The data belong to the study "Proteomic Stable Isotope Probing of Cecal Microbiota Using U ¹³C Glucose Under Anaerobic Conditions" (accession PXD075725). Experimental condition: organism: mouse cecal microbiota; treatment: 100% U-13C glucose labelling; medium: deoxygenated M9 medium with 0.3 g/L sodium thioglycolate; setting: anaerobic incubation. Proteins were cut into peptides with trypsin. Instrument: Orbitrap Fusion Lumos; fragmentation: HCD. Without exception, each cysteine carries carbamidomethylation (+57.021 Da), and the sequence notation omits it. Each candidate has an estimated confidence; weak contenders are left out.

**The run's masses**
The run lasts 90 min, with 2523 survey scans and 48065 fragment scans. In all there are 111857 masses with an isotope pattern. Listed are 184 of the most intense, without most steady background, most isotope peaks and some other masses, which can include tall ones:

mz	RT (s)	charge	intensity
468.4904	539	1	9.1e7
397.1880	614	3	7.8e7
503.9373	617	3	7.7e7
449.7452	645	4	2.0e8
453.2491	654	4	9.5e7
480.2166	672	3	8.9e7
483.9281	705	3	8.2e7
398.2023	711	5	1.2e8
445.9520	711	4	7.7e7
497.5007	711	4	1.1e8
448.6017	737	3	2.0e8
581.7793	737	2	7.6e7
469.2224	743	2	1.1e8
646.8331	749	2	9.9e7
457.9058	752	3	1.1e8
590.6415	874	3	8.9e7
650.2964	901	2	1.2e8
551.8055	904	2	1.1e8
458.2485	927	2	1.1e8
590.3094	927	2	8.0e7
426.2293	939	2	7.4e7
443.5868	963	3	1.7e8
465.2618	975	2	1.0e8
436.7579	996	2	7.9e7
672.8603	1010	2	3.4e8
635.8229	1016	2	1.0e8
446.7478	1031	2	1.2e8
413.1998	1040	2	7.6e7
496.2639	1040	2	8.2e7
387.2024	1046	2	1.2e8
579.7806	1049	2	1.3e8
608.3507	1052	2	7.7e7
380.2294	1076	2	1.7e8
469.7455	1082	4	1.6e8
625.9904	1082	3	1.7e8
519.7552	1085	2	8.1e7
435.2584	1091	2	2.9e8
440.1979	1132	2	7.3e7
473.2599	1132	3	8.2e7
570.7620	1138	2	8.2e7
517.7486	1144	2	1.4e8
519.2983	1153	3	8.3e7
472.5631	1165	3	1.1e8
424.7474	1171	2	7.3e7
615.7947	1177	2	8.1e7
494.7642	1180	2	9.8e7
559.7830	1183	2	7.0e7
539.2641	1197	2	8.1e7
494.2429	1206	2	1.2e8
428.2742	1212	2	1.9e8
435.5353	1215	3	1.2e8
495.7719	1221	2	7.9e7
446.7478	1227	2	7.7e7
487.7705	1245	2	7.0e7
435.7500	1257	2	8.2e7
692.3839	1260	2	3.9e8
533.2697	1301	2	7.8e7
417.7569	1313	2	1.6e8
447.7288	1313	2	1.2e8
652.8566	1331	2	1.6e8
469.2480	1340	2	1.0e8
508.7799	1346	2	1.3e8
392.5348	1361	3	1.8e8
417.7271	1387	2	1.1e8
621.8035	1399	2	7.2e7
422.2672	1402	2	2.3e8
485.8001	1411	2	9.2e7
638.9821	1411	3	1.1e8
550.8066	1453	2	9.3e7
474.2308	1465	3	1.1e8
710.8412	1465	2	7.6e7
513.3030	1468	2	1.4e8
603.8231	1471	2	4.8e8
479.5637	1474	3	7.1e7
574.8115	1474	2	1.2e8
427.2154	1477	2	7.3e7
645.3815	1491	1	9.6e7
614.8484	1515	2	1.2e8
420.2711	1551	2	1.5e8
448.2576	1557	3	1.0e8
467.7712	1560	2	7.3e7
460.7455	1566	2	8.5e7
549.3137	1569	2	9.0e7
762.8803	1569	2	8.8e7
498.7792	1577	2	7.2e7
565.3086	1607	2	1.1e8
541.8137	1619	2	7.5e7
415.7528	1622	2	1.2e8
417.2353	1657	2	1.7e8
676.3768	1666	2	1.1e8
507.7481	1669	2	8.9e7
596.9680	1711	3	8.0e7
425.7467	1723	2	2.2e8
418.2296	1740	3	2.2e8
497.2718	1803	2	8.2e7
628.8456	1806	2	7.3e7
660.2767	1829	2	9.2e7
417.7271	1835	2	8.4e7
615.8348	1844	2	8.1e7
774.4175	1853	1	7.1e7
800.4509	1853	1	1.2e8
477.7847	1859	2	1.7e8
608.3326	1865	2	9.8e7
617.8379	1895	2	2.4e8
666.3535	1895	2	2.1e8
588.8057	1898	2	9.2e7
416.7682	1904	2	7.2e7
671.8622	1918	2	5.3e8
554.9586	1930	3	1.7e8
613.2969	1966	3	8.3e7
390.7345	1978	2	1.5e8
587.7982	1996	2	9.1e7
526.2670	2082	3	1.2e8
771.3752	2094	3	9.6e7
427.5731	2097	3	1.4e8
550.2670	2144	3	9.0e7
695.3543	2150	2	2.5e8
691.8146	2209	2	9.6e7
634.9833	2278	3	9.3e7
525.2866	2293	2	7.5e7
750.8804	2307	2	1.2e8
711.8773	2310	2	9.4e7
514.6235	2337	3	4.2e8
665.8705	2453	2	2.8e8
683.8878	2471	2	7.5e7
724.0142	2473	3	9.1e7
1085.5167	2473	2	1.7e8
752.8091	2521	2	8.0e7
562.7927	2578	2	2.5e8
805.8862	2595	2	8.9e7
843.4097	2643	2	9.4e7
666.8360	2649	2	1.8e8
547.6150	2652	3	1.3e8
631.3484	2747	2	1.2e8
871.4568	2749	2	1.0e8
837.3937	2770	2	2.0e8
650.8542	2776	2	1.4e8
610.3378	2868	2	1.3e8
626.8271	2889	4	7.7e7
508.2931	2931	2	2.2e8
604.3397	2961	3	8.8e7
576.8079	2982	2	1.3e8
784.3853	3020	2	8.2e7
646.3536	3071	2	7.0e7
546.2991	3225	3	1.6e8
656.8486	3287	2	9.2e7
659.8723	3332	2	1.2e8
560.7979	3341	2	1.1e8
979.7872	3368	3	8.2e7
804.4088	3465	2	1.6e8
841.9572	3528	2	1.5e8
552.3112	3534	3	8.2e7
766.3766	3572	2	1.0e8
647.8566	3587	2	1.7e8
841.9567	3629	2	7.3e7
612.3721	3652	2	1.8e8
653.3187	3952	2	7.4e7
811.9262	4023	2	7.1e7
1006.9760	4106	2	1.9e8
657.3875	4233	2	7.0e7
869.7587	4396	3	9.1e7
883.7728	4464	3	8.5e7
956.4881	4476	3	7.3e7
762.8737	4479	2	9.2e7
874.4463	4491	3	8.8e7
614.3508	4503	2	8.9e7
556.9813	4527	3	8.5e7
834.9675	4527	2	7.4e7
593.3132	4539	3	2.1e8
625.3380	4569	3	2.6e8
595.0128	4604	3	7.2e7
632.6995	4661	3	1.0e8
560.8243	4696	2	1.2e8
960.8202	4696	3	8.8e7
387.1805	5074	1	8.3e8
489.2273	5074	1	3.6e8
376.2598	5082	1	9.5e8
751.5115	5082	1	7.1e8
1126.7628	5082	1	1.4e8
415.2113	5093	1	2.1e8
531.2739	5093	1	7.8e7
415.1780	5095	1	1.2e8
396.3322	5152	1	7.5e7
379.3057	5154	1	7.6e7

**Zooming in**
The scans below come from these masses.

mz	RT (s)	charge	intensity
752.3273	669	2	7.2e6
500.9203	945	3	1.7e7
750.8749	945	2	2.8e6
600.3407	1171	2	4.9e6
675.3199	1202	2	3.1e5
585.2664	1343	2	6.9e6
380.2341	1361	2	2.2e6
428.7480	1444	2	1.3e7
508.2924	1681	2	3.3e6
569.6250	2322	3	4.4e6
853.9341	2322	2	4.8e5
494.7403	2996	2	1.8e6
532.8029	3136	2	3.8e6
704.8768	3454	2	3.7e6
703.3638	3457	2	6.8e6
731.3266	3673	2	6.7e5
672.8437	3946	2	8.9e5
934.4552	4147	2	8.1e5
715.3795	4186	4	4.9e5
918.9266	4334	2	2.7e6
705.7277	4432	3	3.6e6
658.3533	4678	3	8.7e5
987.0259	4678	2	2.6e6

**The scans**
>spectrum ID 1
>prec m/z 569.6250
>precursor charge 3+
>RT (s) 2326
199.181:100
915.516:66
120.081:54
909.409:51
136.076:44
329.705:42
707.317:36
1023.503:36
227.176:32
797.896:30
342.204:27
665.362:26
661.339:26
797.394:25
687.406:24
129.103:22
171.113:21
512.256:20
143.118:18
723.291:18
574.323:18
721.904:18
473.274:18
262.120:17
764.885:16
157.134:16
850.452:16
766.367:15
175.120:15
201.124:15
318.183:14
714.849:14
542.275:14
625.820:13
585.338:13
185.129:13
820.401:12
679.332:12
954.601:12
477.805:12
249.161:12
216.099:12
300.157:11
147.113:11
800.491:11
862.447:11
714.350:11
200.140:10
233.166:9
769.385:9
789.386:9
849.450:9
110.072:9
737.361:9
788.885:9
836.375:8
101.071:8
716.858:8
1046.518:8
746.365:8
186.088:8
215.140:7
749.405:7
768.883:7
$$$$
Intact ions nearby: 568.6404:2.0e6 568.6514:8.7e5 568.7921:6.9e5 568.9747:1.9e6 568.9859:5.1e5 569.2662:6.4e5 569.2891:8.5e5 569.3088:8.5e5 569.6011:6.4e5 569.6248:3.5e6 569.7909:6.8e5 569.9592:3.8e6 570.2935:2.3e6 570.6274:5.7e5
Fragment matches:
ion	m/z
immonium Q	101.071
immonium H	110.072
immonium F	120.081
immonium Y	136.076
a2	143.118
b2	171.113
y1	175.120
y9++	512.256
y4	542.275
y11++	625.820
y12++	661.339
y5	679.332
y13-NH3++	716.858
y6	766.367
y14++	768.883
y14++ iso1	769.385
y15-NH3++	788.885
y15-NH3++ iso1	789.386
y15++	797.394
y15++ iso1	797.896
y9	1023.503
Leading candidate: IGSQANIGSLSHGFYR
Probability: 0.99

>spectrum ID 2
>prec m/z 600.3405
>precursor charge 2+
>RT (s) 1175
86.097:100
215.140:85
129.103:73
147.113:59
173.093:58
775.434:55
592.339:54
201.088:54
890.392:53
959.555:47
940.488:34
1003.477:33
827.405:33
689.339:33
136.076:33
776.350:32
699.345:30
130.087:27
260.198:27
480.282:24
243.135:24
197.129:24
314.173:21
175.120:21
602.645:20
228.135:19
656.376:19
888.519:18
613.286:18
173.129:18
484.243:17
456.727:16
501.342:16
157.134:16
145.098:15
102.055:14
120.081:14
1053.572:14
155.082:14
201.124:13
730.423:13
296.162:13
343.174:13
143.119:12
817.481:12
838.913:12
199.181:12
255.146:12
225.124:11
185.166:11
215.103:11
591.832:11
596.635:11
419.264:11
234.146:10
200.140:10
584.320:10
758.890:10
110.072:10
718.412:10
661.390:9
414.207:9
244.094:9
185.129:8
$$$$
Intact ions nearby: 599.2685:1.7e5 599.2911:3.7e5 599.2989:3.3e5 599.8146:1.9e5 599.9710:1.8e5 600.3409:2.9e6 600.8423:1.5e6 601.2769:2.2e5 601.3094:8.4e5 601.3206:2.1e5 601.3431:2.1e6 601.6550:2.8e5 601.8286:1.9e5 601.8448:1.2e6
Fragment matches:
ion	m/z
immonium L/I	86.097
y1-H2O	129.103
y1-NH3	130.087
y1	147.113
y2	260.198
b3	343.174
b4	414.207
y4	501.342
b6	584.320
p-NH3++	591.832
b7	699.345
b8	827.405
b9	940.488
b10	1053.572
Leading candidate: RADAVADQLIK
Probability: 0.99

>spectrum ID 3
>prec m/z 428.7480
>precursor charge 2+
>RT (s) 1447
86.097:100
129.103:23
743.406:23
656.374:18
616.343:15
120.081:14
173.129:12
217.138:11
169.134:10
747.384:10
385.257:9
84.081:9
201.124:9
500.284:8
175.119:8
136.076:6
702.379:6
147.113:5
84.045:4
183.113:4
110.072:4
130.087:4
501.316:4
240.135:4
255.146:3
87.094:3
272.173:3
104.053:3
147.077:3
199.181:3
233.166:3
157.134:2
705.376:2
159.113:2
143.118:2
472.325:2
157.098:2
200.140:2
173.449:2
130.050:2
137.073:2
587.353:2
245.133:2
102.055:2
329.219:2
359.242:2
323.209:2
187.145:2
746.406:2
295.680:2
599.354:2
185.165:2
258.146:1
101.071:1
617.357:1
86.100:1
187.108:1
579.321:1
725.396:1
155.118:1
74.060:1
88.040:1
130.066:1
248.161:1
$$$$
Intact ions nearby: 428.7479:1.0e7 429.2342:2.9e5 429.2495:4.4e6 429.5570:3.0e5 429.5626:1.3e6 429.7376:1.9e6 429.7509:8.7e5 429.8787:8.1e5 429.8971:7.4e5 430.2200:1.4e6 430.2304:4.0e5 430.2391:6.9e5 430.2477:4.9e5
Fragment matches:
ion	m/z
immonium L/I	86.097
immonium D	88.040
internal GV-CO	129.103
internal GV	157.098
a2	173.129
y1	175.119
b2-H2O	183.113
b2	201.124
b3-H2O	240.135
y2-NH3	255.146
b3	258.146
y2	272.173
y3	385.257
y4	500.284
y5	599.354
y6	656.374
y7-H2O	725.396
y7	743.406
Leading candidate: ISGVDLPR
Probability: 0.99

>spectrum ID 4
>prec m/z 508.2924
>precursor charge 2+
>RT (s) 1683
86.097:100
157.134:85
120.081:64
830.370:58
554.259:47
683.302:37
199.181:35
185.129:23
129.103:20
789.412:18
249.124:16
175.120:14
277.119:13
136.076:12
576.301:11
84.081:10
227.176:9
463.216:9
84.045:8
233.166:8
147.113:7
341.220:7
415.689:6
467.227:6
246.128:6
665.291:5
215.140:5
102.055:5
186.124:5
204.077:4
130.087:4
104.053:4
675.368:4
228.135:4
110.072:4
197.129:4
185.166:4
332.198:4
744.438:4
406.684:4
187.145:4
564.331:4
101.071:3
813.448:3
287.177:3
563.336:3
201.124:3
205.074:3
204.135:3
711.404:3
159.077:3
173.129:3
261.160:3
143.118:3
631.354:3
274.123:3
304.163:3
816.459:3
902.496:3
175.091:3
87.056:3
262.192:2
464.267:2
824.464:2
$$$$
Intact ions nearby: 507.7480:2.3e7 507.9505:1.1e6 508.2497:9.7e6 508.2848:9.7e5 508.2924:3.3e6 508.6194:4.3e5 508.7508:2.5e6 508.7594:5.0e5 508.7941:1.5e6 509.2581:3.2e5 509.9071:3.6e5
Fragment matches:
ion	m/z
immonium K-NH3	84.081
immonium L/I	86.097
immonium N	87.056
y1-H2O	129.103
y1-NH3	130.087
y1	147.113
y2-H2O	186.124
a2	199.181
y2	204.135
b2	227.176
b3	341.220
y5	463.216
y6	576.301
y7	675.368
y8	789.412
y9	902.496
Leading candidate: IINVLGSDGK
Probability: 0.99
Another precursor seems to contribute: ALFESYER, 2+, precursor 507.75. Ions: y1 175.120, b2 185.129, y2 304.163, b3 332.198, y3 467.227, y4 554.259, y5 683.302, y6 830.370

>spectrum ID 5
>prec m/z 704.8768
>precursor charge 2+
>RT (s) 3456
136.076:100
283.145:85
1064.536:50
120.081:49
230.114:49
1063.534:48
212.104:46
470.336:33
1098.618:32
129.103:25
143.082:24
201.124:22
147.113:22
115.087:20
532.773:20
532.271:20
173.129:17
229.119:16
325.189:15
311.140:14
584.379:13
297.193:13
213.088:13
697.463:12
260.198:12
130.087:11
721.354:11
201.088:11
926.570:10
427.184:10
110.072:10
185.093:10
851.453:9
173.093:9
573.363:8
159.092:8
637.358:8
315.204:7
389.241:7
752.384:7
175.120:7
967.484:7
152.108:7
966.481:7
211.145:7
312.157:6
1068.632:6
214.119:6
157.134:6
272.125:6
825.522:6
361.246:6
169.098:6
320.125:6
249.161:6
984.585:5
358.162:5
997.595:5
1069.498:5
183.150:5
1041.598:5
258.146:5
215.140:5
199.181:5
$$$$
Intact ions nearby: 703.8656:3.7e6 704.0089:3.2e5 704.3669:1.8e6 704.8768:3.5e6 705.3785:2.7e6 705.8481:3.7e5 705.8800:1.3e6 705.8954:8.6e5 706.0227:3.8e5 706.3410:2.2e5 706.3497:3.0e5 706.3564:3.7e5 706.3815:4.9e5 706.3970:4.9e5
Fragment matches:
ion	m/z
a2	115.087
immonium F	120.081
y1-H2O	129.103
y1-NH3	130.087
b2	143.082
y1	147.113
b3-H2O	212.104
b3	230.114
y2	260.198
internal PDV	312.157
b4-H2O	325.189
y3	361.246
internal PDVD	427.184
y9++	532.271
y9++ iso1	532.773
y5	637.358
y6	752.384
y7	851.453
y8	966.481
y8 iso1	967.484
y9	1063.534
y9 iso1	1064.536
Leading candidate: AASLPDVDFETLK selected as M+3
Probability: 0.90

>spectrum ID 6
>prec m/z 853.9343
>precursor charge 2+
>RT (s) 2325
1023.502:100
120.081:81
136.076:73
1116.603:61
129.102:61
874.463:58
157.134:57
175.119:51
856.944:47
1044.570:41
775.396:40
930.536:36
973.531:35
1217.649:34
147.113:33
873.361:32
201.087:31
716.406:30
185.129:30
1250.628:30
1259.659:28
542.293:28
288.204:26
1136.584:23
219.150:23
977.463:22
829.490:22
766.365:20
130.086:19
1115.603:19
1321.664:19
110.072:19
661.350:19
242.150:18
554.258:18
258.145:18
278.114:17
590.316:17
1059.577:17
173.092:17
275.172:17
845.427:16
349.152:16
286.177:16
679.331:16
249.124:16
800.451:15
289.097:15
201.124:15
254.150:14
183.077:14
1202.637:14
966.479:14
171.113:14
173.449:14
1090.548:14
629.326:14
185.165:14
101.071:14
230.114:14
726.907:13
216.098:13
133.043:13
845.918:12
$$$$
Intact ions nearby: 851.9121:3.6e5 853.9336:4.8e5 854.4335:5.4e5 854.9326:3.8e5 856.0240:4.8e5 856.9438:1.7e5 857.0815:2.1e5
Same neutral mass as scan 1, in a different charge state and at about the same time. Shared peaks include that scan's b2, y1, y5, y6 and y9.
Fragment matches:
ion	m/z
immonium Q	101.071
immonium H	110.072
immonium F	120.081
immonium Y	136.076
b2	171.113
y1	175.119
b3	258.145
b6-NH3	554.258
y5	679.331
y6	766.365
p-NH3++	845.427
y8	966.479
y9	1023.502
y10	1136.584
y11	1250.628
y12	1321.664
Leading candidate: IGSQANIGSLSHGFYR
Probability: 0.99
Another precursor seems to contribute: EAFTGSAAVVNASDIQK, 2+, precursor 854.43. Ions: y1 147.113, b2 201.087, y2 275.172, y5 590.316, y6 661.350, y7 775.396, y8 874.463, y9 973.531, y10 1044.570, y11 1115.603, y12 1202.637, y13 1259.659

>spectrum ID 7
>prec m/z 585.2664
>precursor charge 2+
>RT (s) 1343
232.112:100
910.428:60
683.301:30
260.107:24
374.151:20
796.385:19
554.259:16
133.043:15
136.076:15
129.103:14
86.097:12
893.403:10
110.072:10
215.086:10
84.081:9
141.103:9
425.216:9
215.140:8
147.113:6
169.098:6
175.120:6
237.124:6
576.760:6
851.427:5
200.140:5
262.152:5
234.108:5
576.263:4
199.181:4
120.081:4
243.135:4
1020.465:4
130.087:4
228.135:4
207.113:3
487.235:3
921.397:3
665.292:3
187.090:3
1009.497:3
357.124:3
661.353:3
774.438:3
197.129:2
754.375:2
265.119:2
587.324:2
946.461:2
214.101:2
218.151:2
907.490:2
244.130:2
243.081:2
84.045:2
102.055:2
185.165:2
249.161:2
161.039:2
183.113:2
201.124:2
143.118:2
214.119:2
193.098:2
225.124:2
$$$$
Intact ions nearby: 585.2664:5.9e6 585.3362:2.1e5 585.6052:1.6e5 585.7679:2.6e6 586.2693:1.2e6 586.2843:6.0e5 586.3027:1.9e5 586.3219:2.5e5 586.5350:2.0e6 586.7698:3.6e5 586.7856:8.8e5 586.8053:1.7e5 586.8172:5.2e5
Fragment matches:
ion	m/z
immonium E-H2O	84.045
immonium L/I	86.097
immonium E	102.055
a1	133.043
immonium Y	136.076
y1	175.120
internal NL-CO	200.140
internal VN	214.119
internal LE-CO	215.140
internal LE-H2O	225.124
internal NL	228.135
a2	232.112
internal LE	243.135
b2	260.107
y2	262.152
b3-NH3	357.124
b3	374.151
y3	425.216
b4	487.235
y4	554.259
p-H2O++	576.263
p-NH3++	576.760
y5-H2O	665.292
y5	683.301
y6	796.385
y7-NH3	893.403
y7	910.428
y8	1009.497
Leading candidate: CVNLEEYSR
Probability: 0.99

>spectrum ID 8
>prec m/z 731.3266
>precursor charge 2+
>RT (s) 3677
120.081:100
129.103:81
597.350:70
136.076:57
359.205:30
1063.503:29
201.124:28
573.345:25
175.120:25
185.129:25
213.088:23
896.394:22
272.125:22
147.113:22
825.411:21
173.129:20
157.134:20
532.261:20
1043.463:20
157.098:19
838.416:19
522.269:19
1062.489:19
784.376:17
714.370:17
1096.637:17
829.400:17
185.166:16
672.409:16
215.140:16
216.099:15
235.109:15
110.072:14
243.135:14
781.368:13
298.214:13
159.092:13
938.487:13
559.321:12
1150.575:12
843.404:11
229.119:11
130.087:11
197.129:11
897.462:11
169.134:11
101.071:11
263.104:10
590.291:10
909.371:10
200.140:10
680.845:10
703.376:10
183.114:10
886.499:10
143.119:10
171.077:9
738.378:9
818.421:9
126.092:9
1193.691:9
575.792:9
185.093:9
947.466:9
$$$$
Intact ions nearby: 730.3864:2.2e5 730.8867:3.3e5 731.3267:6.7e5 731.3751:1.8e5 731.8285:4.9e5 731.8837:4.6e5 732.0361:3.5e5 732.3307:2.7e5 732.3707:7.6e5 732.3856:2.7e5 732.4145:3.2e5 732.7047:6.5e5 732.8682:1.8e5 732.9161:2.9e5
Fragment matches:
ion	m/z
immonium F	120.081
a2	129.103
immonium Y	136.076
b2	157.098
y1	175.120
b3	272.125
y3	359.205
y4	522.269
y6	781.368
y7	896.394
y8	1043.463
Leading candidate: GVDFFDCVYPSR
Probability: 0.99

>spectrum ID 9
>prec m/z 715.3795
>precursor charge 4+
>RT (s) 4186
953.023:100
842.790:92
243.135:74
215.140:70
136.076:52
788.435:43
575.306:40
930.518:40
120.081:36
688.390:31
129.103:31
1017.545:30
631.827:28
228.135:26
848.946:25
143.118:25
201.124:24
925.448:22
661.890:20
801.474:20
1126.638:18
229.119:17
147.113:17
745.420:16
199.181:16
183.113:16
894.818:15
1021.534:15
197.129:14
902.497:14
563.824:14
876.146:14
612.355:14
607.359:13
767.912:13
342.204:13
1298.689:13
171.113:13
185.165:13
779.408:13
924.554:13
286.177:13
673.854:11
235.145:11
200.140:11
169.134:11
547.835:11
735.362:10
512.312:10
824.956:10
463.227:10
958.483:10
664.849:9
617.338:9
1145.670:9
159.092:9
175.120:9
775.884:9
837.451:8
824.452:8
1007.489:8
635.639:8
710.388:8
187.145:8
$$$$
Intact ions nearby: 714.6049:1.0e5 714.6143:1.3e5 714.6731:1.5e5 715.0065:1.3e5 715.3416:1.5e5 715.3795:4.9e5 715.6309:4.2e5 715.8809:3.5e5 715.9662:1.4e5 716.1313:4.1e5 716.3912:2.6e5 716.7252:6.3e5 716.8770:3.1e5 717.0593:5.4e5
Fragment matches: none made
Leading candidate: unassigned

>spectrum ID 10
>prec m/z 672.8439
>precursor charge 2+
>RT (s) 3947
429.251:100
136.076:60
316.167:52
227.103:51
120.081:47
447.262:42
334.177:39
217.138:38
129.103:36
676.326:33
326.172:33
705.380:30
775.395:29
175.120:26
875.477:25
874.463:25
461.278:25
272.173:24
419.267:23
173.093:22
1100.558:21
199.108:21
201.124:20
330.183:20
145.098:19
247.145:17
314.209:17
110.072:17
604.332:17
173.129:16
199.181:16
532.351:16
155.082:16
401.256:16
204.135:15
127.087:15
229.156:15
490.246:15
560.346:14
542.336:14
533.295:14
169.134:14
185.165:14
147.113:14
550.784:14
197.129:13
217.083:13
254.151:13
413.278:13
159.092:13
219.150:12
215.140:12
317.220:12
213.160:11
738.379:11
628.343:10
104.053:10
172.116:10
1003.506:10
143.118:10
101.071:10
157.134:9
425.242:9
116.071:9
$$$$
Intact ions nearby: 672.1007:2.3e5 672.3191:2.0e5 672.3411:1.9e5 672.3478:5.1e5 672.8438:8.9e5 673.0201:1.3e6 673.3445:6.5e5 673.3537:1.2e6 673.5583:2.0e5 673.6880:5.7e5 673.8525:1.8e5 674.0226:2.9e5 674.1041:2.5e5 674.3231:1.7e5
Fragment matches:
ion	m/z
immonium M	104.053
immonium W	159.092
y1	175.120
a2	217.138
y2	272.173
y4	490.246
y9++	550.784
y5	676.326
y6	775.395
y7	874.463
y8	1003.506
y9	1100.558
Leading candidate: MLPEVVWSMPR
Probability: 0.99

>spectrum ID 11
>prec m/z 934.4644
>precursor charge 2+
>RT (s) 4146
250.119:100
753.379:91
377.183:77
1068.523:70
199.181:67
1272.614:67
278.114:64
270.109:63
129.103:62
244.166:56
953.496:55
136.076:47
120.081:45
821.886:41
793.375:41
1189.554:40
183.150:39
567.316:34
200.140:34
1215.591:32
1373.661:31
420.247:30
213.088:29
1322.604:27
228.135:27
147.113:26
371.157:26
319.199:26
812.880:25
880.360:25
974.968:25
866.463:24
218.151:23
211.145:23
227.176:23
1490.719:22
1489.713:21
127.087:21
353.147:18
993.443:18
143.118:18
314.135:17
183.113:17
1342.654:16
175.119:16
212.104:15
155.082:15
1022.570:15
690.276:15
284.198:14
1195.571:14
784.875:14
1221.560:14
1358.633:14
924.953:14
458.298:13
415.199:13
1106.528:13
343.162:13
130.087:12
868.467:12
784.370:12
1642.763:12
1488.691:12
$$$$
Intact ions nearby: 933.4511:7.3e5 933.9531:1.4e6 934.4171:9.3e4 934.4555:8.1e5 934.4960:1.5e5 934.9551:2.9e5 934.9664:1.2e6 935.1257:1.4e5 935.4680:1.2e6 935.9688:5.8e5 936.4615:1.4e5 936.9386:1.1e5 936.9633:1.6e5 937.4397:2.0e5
Fragment matches:
ion	m/z
immonium F	120.081
y1	175.119
a2	200.140
b2	228.135
b4-NH3	415.199
y8	880.360
p-H2O++	924.953
y9	993.443
y10	1106.528
y11	1221.560
y12	1322.604
Leading candidate: QVFGITDLICSSEAGNR selected as M+1
Probability: 0.85
Other contenders: MVREGEAAALSRM(+15.99)MTAK (confidence 0.05)
The fragments do not clearly separate these candidates.

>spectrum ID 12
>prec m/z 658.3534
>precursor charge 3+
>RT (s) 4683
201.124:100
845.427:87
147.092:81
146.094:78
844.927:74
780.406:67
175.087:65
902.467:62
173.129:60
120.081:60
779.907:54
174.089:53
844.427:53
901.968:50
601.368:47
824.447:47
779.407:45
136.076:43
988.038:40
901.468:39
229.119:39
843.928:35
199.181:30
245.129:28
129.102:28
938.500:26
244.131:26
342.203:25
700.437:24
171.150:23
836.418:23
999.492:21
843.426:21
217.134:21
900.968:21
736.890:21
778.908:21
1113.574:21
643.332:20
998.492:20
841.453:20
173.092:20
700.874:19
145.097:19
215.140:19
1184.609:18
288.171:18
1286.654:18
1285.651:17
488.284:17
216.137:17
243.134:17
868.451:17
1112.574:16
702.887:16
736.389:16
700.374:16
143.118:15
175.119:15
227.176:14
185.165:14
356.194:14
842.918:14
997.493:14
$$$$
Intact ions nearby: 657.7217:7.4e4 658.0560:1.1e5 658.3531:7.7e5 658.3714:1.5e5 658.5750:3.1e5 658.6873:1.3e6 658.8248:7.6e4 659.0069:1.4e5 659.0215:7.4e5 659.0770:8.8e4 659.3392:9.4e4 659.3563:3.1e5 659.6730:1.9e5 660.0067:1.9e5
Fragment matches:
ion	m/z
immonium F	120.081
a2	143.118
y1	175.119
b4	356.194
y4	488.284
y5	601.368
y6	700.437
y17++	901.968
y17++ iso1	902.467
Leading candidate: GLNALEANGFTNAVIEALR
Probability: 0.90

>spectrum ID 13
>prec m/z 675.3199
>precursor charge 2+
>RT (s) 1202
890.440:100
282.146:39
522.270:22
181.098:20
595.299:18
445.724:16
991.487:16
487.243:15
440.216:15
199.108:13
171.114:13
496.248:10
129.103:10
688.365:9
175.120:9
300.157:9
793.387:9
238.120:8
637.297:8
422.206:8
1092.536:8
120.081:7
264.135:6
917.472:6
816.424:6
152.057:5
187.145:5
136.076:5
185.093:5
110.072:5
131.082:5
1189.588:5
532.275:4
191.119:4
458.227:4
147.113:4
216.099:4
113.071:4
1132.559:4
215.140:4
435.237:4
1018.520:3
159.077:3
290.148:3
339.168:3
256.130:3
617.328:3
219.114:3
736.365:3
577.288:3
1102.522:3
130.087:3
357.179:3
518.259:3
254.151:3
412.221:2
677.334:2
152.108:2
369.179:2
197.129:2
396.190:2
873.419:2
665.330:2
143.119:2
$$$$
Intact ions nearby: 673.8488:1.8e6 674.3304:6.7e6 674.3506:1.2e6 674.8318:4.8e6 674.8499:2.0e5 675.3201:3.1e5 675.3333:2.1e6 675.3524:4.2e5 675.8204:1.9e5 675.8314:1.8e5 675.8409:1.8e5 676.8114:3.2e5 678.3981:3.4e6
Fragment matches: none made
Leading candidate: not identified
Seems to contain ions of: GTPTTPGVDSPYR, 2+, precursor 674.33. Ions: b2 159.077, y1 175.120, b3 256.130, b4 357.179, y3 435.237, b5 458.227, y4 522.270, y5 637.297, y6 736.365, y7 793.387, y8 890.440, y9 991.487, y10 1092.536, y11 1189.588

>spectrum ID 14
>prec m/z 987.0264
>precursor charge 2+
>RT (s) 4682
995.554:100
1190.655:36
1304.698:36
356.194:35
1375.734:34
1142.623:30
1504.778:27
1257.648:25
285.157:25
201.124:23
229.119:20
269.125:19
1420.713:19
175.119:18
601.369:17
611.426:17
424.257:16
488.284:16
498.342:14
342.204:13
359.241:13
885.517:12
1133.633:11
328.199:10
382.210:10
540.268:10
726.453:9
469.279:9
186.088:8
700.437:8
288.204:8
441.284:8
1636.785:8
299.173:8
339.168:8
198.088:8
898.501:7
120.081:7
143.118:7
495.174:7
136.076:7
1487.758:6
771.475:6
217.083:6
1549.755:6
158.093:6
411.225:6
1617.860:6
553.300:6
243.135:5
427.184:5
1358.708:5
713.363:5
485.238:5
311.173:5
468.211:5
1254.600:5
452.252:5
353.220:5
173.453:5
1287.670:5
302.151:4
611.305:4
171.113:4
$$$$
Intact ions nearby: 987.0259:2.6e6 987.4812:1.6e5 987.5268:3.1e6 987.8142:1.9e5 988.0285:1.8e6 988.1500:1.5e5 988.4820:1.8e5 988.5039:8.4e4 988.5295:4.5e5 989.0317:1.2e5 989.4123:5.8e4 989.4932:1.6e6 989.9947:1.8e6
Same neutral mass as scan 12, at another charge and at about the same time. Recurring here: scan 12's b4, y1, y4, y5 and y6.
Fragment matches:
ion	m/z
immonium F	120.081
a2	143.118
y1-NH3	158.093
b2	171.113
y1	175.119
internal NA	186.088
internal LE	243.135
b3	285.157
y2	288.204
internal LNA	299.173
a4	328.199
b4-NH3	339.168
internal VIE	342.204
b4	356.194
y3	359.241
a5	441.284
b5-NH3	452.252
b5	469.279
y4	488.284
y5	601.369
y6	700.437
y7	771.475
y8	885.517
y10	1133.633
y11	1190.655
y12-NH3	1287.670
y12	1304.698
y13-NH3	1358.708
y13	1375.734
y14-NH3	1487.758
y14	1504.778
y15	1617.860
Leading candidate: GLNALEANGFTNAVIEALR
Probability: 0.99

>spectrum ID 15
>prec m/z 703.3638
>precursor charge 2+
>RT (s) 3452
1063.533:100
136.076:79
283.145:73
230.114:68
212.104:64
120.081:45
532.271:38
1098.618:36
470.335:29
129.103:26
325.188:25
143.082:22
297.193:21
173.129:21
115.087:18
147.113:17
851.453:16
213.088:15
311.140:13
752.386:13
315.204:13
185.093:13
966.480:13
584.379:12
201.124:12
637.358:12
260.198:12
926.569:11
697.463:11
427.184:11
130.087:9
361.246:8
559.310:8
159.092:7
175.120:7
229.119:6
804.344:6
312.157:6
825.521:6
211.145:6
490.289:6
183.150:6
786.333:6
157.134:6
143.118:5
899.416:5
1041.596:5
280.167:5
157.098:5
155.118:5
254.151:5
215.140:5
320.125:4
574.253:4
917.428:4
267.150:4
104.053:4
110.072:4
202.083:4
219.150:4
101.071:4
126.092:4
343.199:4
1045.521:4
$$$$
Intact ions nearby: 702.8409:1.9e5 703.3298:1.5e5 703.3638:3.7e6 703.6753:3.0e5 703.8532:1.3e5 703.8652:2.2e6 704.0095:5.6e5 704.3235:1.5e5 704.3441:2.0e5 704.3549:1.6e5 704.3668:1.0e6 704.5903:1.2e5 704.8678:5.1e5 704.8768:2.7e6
Fragment matches:
ion	m/z
a2	115.087
immonium F	120.081
y1-H2O	129.103
y1-NH3	130.087
b2	143.082
y1	147.113
internal SL-CO	173.129
internal LP-CO	183.150
internal PD-CO	185.093
internal SL	201.124
internal LP	211.145
b3-H2O	212.104
internal PD	213.088
internal TL	215.140
b3	230.114
y2	260.198
internal PDV	312.157
a4	315.204
b4-H2O	325.188
b4	343.199
y3	361.246
internal PDVD	427.184
y4	490.289
y9++	532.271
internal PDVDF	574.253
y5	637.358
y6	752.386
y7	851.453
y8	966.480
y9-H2O	1045.521
y9	1063.533
Leading candidate: AASLPDVDFETLK
Probability: 0.99

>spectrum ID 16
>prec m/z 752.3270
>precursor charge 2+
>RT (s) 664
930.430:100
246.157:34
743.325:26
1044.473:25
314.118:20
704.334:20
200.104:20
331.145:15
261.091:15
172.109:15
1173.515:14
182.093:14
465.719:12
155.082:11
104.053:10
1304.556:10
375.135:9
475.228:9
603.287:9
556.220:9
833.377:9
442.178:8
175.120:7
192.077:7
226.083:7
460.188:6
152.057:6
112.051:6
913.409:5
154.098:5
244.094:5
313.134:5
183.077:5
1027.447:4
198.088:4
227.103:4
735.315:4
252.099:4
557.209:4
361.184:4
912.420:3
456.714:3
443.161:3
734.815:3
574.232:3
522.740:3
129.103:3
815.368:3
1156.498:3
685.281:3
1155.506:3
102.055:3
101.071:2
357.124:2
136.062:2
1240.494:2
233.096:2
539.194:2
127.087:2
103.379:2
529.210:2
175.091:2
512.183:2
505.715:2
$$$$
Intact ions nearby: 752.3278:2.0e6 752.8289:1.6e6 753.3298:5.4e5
Fragment matches:
ion	m/z
a1	101.071
immonium E	102.055
immonium M	104.053
a2	172.109
y1	175.120
b2-H2O	182.093
b2-NH3	183.077
b2	200.104
internal EN-H2O	226.083
internal PE	227.103
internal ME-CO	233.096
internal EN	244.094
y2	246.157
internal ME	261.091
b3-H2O	313.134
b3-NH3	314.118
b3	331.145
internal MEN-H2O	357.124
y3	361.184
internal MEN	375.135
b4-H2O	442.178
b4-NH3	443.161
y8-H2O++	456.714
b4	460.188
y8++	465.719
y4	475.228
y9++	522.740
b5-H2O	556.220
b5-NH3	557.209
b5	574.232
y5	603.287
internal PETQND	685.281
y6	704.334
p-H2O++	743.325
y7-H2O	815.368
y7	833.377
y8-H2O	912.420
y8-NH3	913.409
y8	930.430
y9-NH3	1027.447
y9	1044.473
y10-H2O	1155.506
y10-NH3	1156.498
y10	1173.515
b11-H2O	1240.494
y11	1304.556
Leading candidate: QAMENPETQNDAR
Probability: 0.99

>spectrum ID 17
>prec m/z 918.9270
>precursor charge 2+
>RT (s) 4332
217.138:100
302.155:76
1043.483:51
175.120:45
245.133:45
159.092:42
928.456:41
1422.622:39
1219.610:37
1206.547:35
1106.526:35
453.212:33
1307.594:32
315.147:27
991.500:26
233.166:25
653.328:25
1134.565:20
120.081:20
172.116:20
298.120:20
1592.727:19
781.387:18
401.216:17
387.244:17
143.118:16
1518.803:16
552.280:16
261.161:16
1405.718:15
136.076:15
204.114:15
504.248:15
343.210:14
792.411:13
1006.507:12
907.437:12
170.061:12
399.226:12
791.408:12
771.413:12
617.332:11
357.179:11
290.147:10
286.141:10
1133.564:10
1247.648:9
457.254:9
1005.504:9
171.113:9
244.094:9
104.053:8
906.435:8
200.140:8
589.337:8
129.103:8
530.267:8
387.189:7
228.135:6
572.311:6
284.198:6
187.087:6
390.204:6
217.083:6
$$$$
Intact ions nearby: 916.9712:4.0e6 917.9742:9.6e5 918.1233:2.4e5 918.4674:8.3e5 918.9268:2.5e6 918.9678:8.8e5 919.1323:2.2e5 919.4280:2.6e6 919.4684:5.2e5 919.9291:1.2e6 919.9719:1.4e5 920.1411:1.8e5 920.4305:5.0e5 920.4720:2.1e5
Fragment matches:
ion	m/z
immonium M	104.053
immonium F	120.081
immonium Y	136.076
internal LG-CO	143.118
internal LG	171.113
y1	175.120
internal DT	217.083
a2	217.138
b2	245.133
internal LGL	284.198
internal GLD	286.141
y2	290.147
b3	302.155
internal GLDT	387.189
internal LGLD	399.226
y3	453.212
b5	530.267
y4	552.280
y5	653.328
y6	781.387
y7	928.456
y8	1043.483
y9	1206.547
y10	1307.594
y11	1422.622
y13	1592.727
Leading candidate: MLGLDTYDFQTVYDR
Probability: 0.99

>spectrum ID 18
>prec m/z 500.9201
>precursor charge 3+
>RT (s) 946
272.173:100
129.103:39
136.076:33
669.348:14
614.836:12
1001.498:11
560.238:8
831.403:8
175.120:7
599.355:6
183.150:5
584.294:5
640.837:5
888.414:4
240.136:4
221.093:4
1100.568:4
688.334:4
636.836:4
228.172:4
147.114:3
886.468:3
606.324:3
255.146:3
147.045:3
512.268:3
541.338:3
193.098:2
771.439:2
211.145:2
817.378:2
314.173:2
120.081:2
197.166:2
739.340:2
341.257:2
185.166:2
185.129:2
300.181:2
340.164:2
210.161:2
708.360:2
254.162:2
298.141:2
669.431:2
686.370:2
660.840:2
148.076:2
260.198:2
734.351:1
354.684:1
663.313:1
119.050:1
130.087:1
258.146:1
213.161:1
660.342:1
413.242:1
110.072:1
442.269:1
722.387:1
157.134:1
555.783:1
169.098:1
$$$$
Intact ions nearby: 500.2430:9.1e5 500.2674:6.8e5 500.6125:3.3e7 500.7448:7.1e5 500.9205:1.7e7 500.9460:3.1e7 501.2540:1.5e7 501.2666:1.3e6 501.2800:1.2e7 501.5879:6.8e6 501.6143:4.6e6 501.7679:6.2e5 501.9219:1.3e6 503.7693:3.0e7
Fragment matches:
ion	m/z
immonium H	110.072
y1-H2O	129.103
y1-NH3	130.087
immonium Y	136.076
y1	147.114
a2	193.098
b2	221.093
internal LGS-H2O	240.136
internal LGS	258.146
y2	260.198
y5++	300.181
internal PNQ	340.164
y9++	512.268
y10++	555.783
y11++	584.294
y5	599.355
y12++	640.837
y13-H2O++	660.342
y13-NH3++	660.840
y13++	669.348
y7	771.439
y8	886.468
Leading candidate: YGLGSHDTAPNQIK
Probability: 0.99
Another precursor seems to contribute: KVLAEKPAEFDPR, 3+, precursor 500.61. Ions: y1 175.120, b2 228.172, y2 272.173, b3 341.257, b5 541.338, y5 663.313, b6 669.431, y6 734.351, y7 831.403

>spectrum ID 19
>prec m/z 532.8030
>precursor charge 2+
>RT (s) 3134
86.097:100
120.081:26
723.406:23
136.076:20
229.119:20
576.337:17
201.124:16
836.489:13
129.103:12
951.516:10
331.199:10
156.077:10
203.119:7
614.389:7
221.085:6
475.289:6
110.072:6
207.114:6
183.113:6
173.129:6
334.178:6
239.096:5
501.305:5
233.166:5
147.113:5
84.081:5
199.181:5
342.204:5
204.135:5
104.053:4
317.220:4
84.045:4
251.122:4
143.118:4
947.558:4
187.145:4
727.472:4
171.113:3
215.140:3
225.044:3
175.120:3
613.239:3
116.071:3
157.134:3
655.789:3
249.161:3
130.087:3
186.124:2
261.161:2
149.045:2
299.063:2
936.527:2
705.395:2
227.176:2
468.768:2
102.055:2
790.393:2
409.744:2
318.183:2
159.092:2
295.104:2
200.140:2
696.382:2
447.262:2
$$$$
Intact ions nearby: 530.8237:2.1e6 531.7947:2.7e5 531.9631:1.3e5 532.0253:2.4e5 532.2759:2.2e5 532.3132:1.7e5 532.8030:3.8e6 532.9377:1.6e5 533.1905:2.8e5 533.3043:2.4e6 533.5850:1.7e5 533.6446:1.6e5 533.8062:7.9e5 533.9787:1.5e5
Fragment matches:
ion	m/z
immonium K-NH3	84.081
immonium L/I	86.097
immonium F	120.081
y1-H2O	129.103
y1-NH3	130.087
internal LG-CO	143.118
y1	147.113
internal LG	171.113
y2-H2O	186.124
internal TL-CO	187.145
a2	201.124
y2	204.135
internal TL	215.140
b2	229.119
internal IF-CO	233.166
internal IF	261.161
y3	317.220
b3	342.204
y8-H2O++	409.744
y5	475.289
y6	576.337
y7-H2O	705.395
y7	723.406
y8	836.489
y9	951.516
Leading candidate: IDIFTGTLGK
Probability: 0.99

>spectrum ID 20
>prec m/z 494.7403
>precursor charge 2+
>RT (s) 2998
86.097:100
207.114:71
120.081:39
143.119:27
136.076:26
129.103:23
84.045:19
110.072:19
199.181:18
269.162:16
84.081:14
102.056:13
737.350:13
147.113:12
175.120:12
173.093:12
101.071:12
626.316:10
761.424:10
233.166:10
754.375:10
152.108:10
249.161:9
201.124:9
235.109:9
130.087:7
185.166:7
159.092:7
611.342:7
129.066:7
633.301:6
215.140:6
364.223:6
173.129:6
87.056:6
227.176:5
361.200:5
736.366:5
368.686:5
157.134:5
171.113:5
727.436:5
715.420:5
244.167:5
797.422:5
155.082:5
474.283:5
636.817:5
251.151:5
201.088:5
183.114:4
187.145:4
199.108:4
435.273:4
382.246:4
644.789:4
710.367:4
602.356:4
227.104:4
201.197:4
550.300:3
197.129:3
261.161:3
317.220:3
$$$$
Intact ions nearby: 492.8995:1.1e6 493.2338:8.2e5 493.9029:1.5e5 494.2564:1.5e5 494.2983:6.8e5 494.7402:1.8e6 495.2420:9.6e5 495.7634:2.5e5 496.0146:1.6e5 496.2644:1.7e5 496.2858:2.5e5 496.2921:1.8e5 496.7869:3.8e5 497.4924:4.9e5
Fragment matches:
ion	m/z
immonium E-H2O	84.045
immonium L/I	86.097
immonium Q	101.071
immonium E	102.056
immonium H	110.072
immonium F	120.081
a2	207.114
b2	235.109
y2-H2O	251.151
y2	269.162
y6-H2O++	368.686
y3	382.246
y5	626.316
y6-H2O	736.366
y6-NH3	737.350
y6	754.375
Leading candidate: SFQDELHL
Probability: 0.98

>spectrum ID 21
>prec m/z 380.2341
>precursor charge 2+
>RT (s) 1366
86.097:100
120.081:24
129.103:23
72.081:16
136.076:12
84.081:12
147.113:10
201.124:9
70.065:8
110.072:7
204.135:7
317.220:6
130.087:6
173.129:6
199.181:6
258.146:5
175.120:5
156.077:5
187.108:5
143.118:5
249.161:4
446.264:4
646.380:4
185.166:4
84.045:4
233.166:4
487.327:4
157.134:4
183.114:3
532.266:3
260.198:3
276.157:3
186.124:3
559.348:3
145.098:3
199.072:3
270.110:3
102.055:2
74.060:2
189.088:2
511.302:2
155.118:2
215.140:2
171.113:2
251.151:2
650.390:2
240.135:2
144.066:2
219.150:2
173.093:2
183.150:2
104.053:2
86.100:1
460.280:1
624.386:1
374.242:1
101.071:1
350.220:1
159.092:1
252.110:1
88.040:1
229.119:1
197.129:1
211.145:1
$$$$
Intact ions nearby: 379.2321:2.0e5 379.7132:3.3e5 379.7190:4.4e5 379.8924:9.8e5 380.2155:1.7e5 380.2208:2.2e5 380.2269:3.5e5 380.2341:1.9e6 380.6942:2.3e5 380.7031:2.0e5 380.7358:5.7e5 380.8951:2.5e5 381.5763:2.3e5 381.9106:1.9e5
Fragment matches: none made
Leading candidate: not identified

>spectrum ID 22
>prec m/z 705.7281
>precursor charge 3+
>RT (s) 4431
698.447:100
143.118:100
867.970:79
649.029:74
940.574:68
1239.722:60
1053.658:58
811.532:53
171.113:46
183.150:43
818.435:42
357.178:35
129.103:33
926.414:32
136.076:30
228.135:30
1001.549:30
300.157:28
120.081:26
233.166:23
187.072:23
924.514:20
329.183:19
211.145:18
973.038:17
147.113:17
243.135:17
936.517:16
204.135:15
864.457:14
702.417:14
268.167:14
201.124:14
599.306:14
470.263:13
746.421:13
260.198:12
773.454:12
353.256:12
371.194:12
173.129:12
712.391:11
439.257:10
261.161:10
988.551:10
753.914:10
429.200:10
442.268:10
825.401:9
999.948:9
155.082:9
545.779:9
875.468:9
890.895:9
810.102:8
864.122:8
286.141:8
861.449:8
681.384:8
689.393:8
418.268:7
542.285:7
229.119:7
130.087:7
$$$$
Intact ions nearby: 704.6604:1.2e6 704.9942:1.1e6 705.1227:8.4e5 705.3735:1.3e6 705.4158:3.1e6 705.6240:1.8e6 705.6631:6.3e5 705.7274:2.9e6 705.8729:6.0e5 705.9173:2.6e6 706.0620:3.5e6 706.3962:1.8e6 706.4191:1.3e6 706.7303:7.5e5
Fragment matches:
ion	m/z
y1-H2O	129.103
y1-NH3	130.087
immonium Y	136.076
a2	143.118
y1	147.113
b2	171.113
y4-NH3++	201.124
y2	204.135
b3	268.167
internal AEK	329.183
y4	418.268
internal PIVE	439.257
internal LAEK	442.268
y18+++	649.029
internal PIVEEL	681.384
y13++	689.393
y7	702.417
y14++	753.914
y8	773.454
y15++	818.435
y16++	867.970
y17++	924.514
y9	936.517
y18++	973.038
y19++	1001.549
Leading candidate: LGPIVEELAEKYAGQVTIGK
Probability: 0.99
Another precursor seems to contribute: AVGELELPVEILK, 2+, precursor 705.42. Ions: b3 228.135, y2 260.198, b4 357.178, b5 470.263, b6 599.306, y6 698.447, b7 712.391, y7 811.532, y8 940.574, y9 1053.658, y11 1239.722

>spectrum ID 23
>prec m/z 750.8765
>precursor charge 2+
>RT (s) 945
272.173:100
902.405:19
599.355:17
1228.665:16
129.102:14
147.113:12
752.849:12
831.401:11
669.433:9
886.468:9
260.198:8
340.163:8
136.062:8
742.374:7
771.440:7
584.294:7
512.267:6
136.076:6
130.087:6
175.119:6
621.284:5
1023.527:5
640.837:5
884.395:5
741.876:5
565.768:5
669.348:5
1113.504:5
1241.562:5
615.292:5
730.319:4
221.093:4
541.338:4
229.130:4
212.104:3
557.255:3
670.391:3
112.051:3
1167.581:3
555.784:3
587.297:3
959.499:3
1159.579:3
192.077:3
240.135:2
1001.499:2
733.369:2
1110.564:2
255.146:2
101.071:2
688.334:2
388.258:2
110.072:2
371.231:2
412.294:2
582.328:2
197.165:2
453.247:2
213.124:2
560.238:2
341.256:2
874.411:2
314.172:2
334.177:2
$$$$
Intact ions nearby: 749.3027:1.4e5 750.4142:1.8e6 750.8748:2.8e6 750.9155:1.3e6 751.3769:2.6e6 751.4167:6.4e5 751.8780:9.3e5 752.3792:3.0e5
The same neutral mass as scan 18, in a different charge state and at about the same time. Shared peaks include that scan's y5, y7, y8, y9++, y10++, y11++, y12++ and y13++.
Fragment matches:
ion	m/z
immonium Q	101.071
immonium H	110.072
y1-H2O	129.102
y1-NH3	130.087
immonium Y	136.076
y1	147.113
internal PN	212.104
b2	221.093
y2	260.198
b3	334.177
internal PNQ	340.163
y3-NH3	371.231
y3	388.258
internal PNQI	453.247
y9++	512.267
y10++	555.784
b11++	557.255
y5-NH3	582.328
y11++	584.294
a6	587.297
y5	599.355
b6	615.292
b12++	621.284
y12++	640.837
y13++	669.348
y6	670.391
b7	730.319
p-H2O++	741.876
p-H2O++ iso1	742.374
y7	771.440
a9	874.411
b9-H2O	884.395
y8	886.468
b9	902.405
y9	1023.527
y10	1110.564
b11	1113.504
y11	1167.581
b12	1241.562
Leading candidate: YGLGSHDTAPNQIK
Probability: 0.99
Another precursor seems to contribute: KVLAEKPAEFDPR, 2+, precursor 750.41. Ions: y1 175.119, y2 272.173, b3 341.256, b4 412.294, b5 541.338, b6 669.433, y7 831.401, y8 959.499, y10 1159.579, b11 1228.665

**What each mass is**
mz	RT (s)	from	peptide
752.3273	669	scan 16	QAMENPETQNDAR
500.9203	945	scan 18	YGLGSHDTAPNQIK
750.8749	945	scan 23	YGLGSHDTAPNQIK
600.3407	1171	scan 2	RADAVADQLIK
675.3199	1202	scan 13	no label
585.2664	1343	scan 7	CVNLEEYSR
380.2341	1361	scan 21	no label
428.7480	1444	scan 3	ISGVDLPR
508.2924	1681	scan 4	IINVLGSDGK
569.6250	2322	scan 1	IGSQANIGSLSHGFYR
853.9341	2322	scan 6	IGSQANIGSLSHGFYR
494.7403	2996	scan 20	SFQDELHL
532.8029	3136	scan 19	IDIFTGTLGK
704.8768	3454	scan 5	AASLPDVDFETLK selected as M+3
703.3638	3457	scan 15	AASLPDVDFETLK
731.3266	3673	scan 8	GVDFFDCVYPSR
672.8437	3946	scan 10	MLPEVVWSMPR
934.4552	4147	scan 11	QVFGITDLICSSEAGNR selected as M+1
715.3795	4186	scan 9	no label
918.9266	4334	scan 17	MLGLDTYDFQTVYDR
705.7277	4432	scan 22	LGPIVEELAEKYAGQVTIGK
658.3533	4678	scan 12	GLNALEANGFTNAVIEALR
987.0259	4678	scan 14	GLNALEANGFTNAVIEALR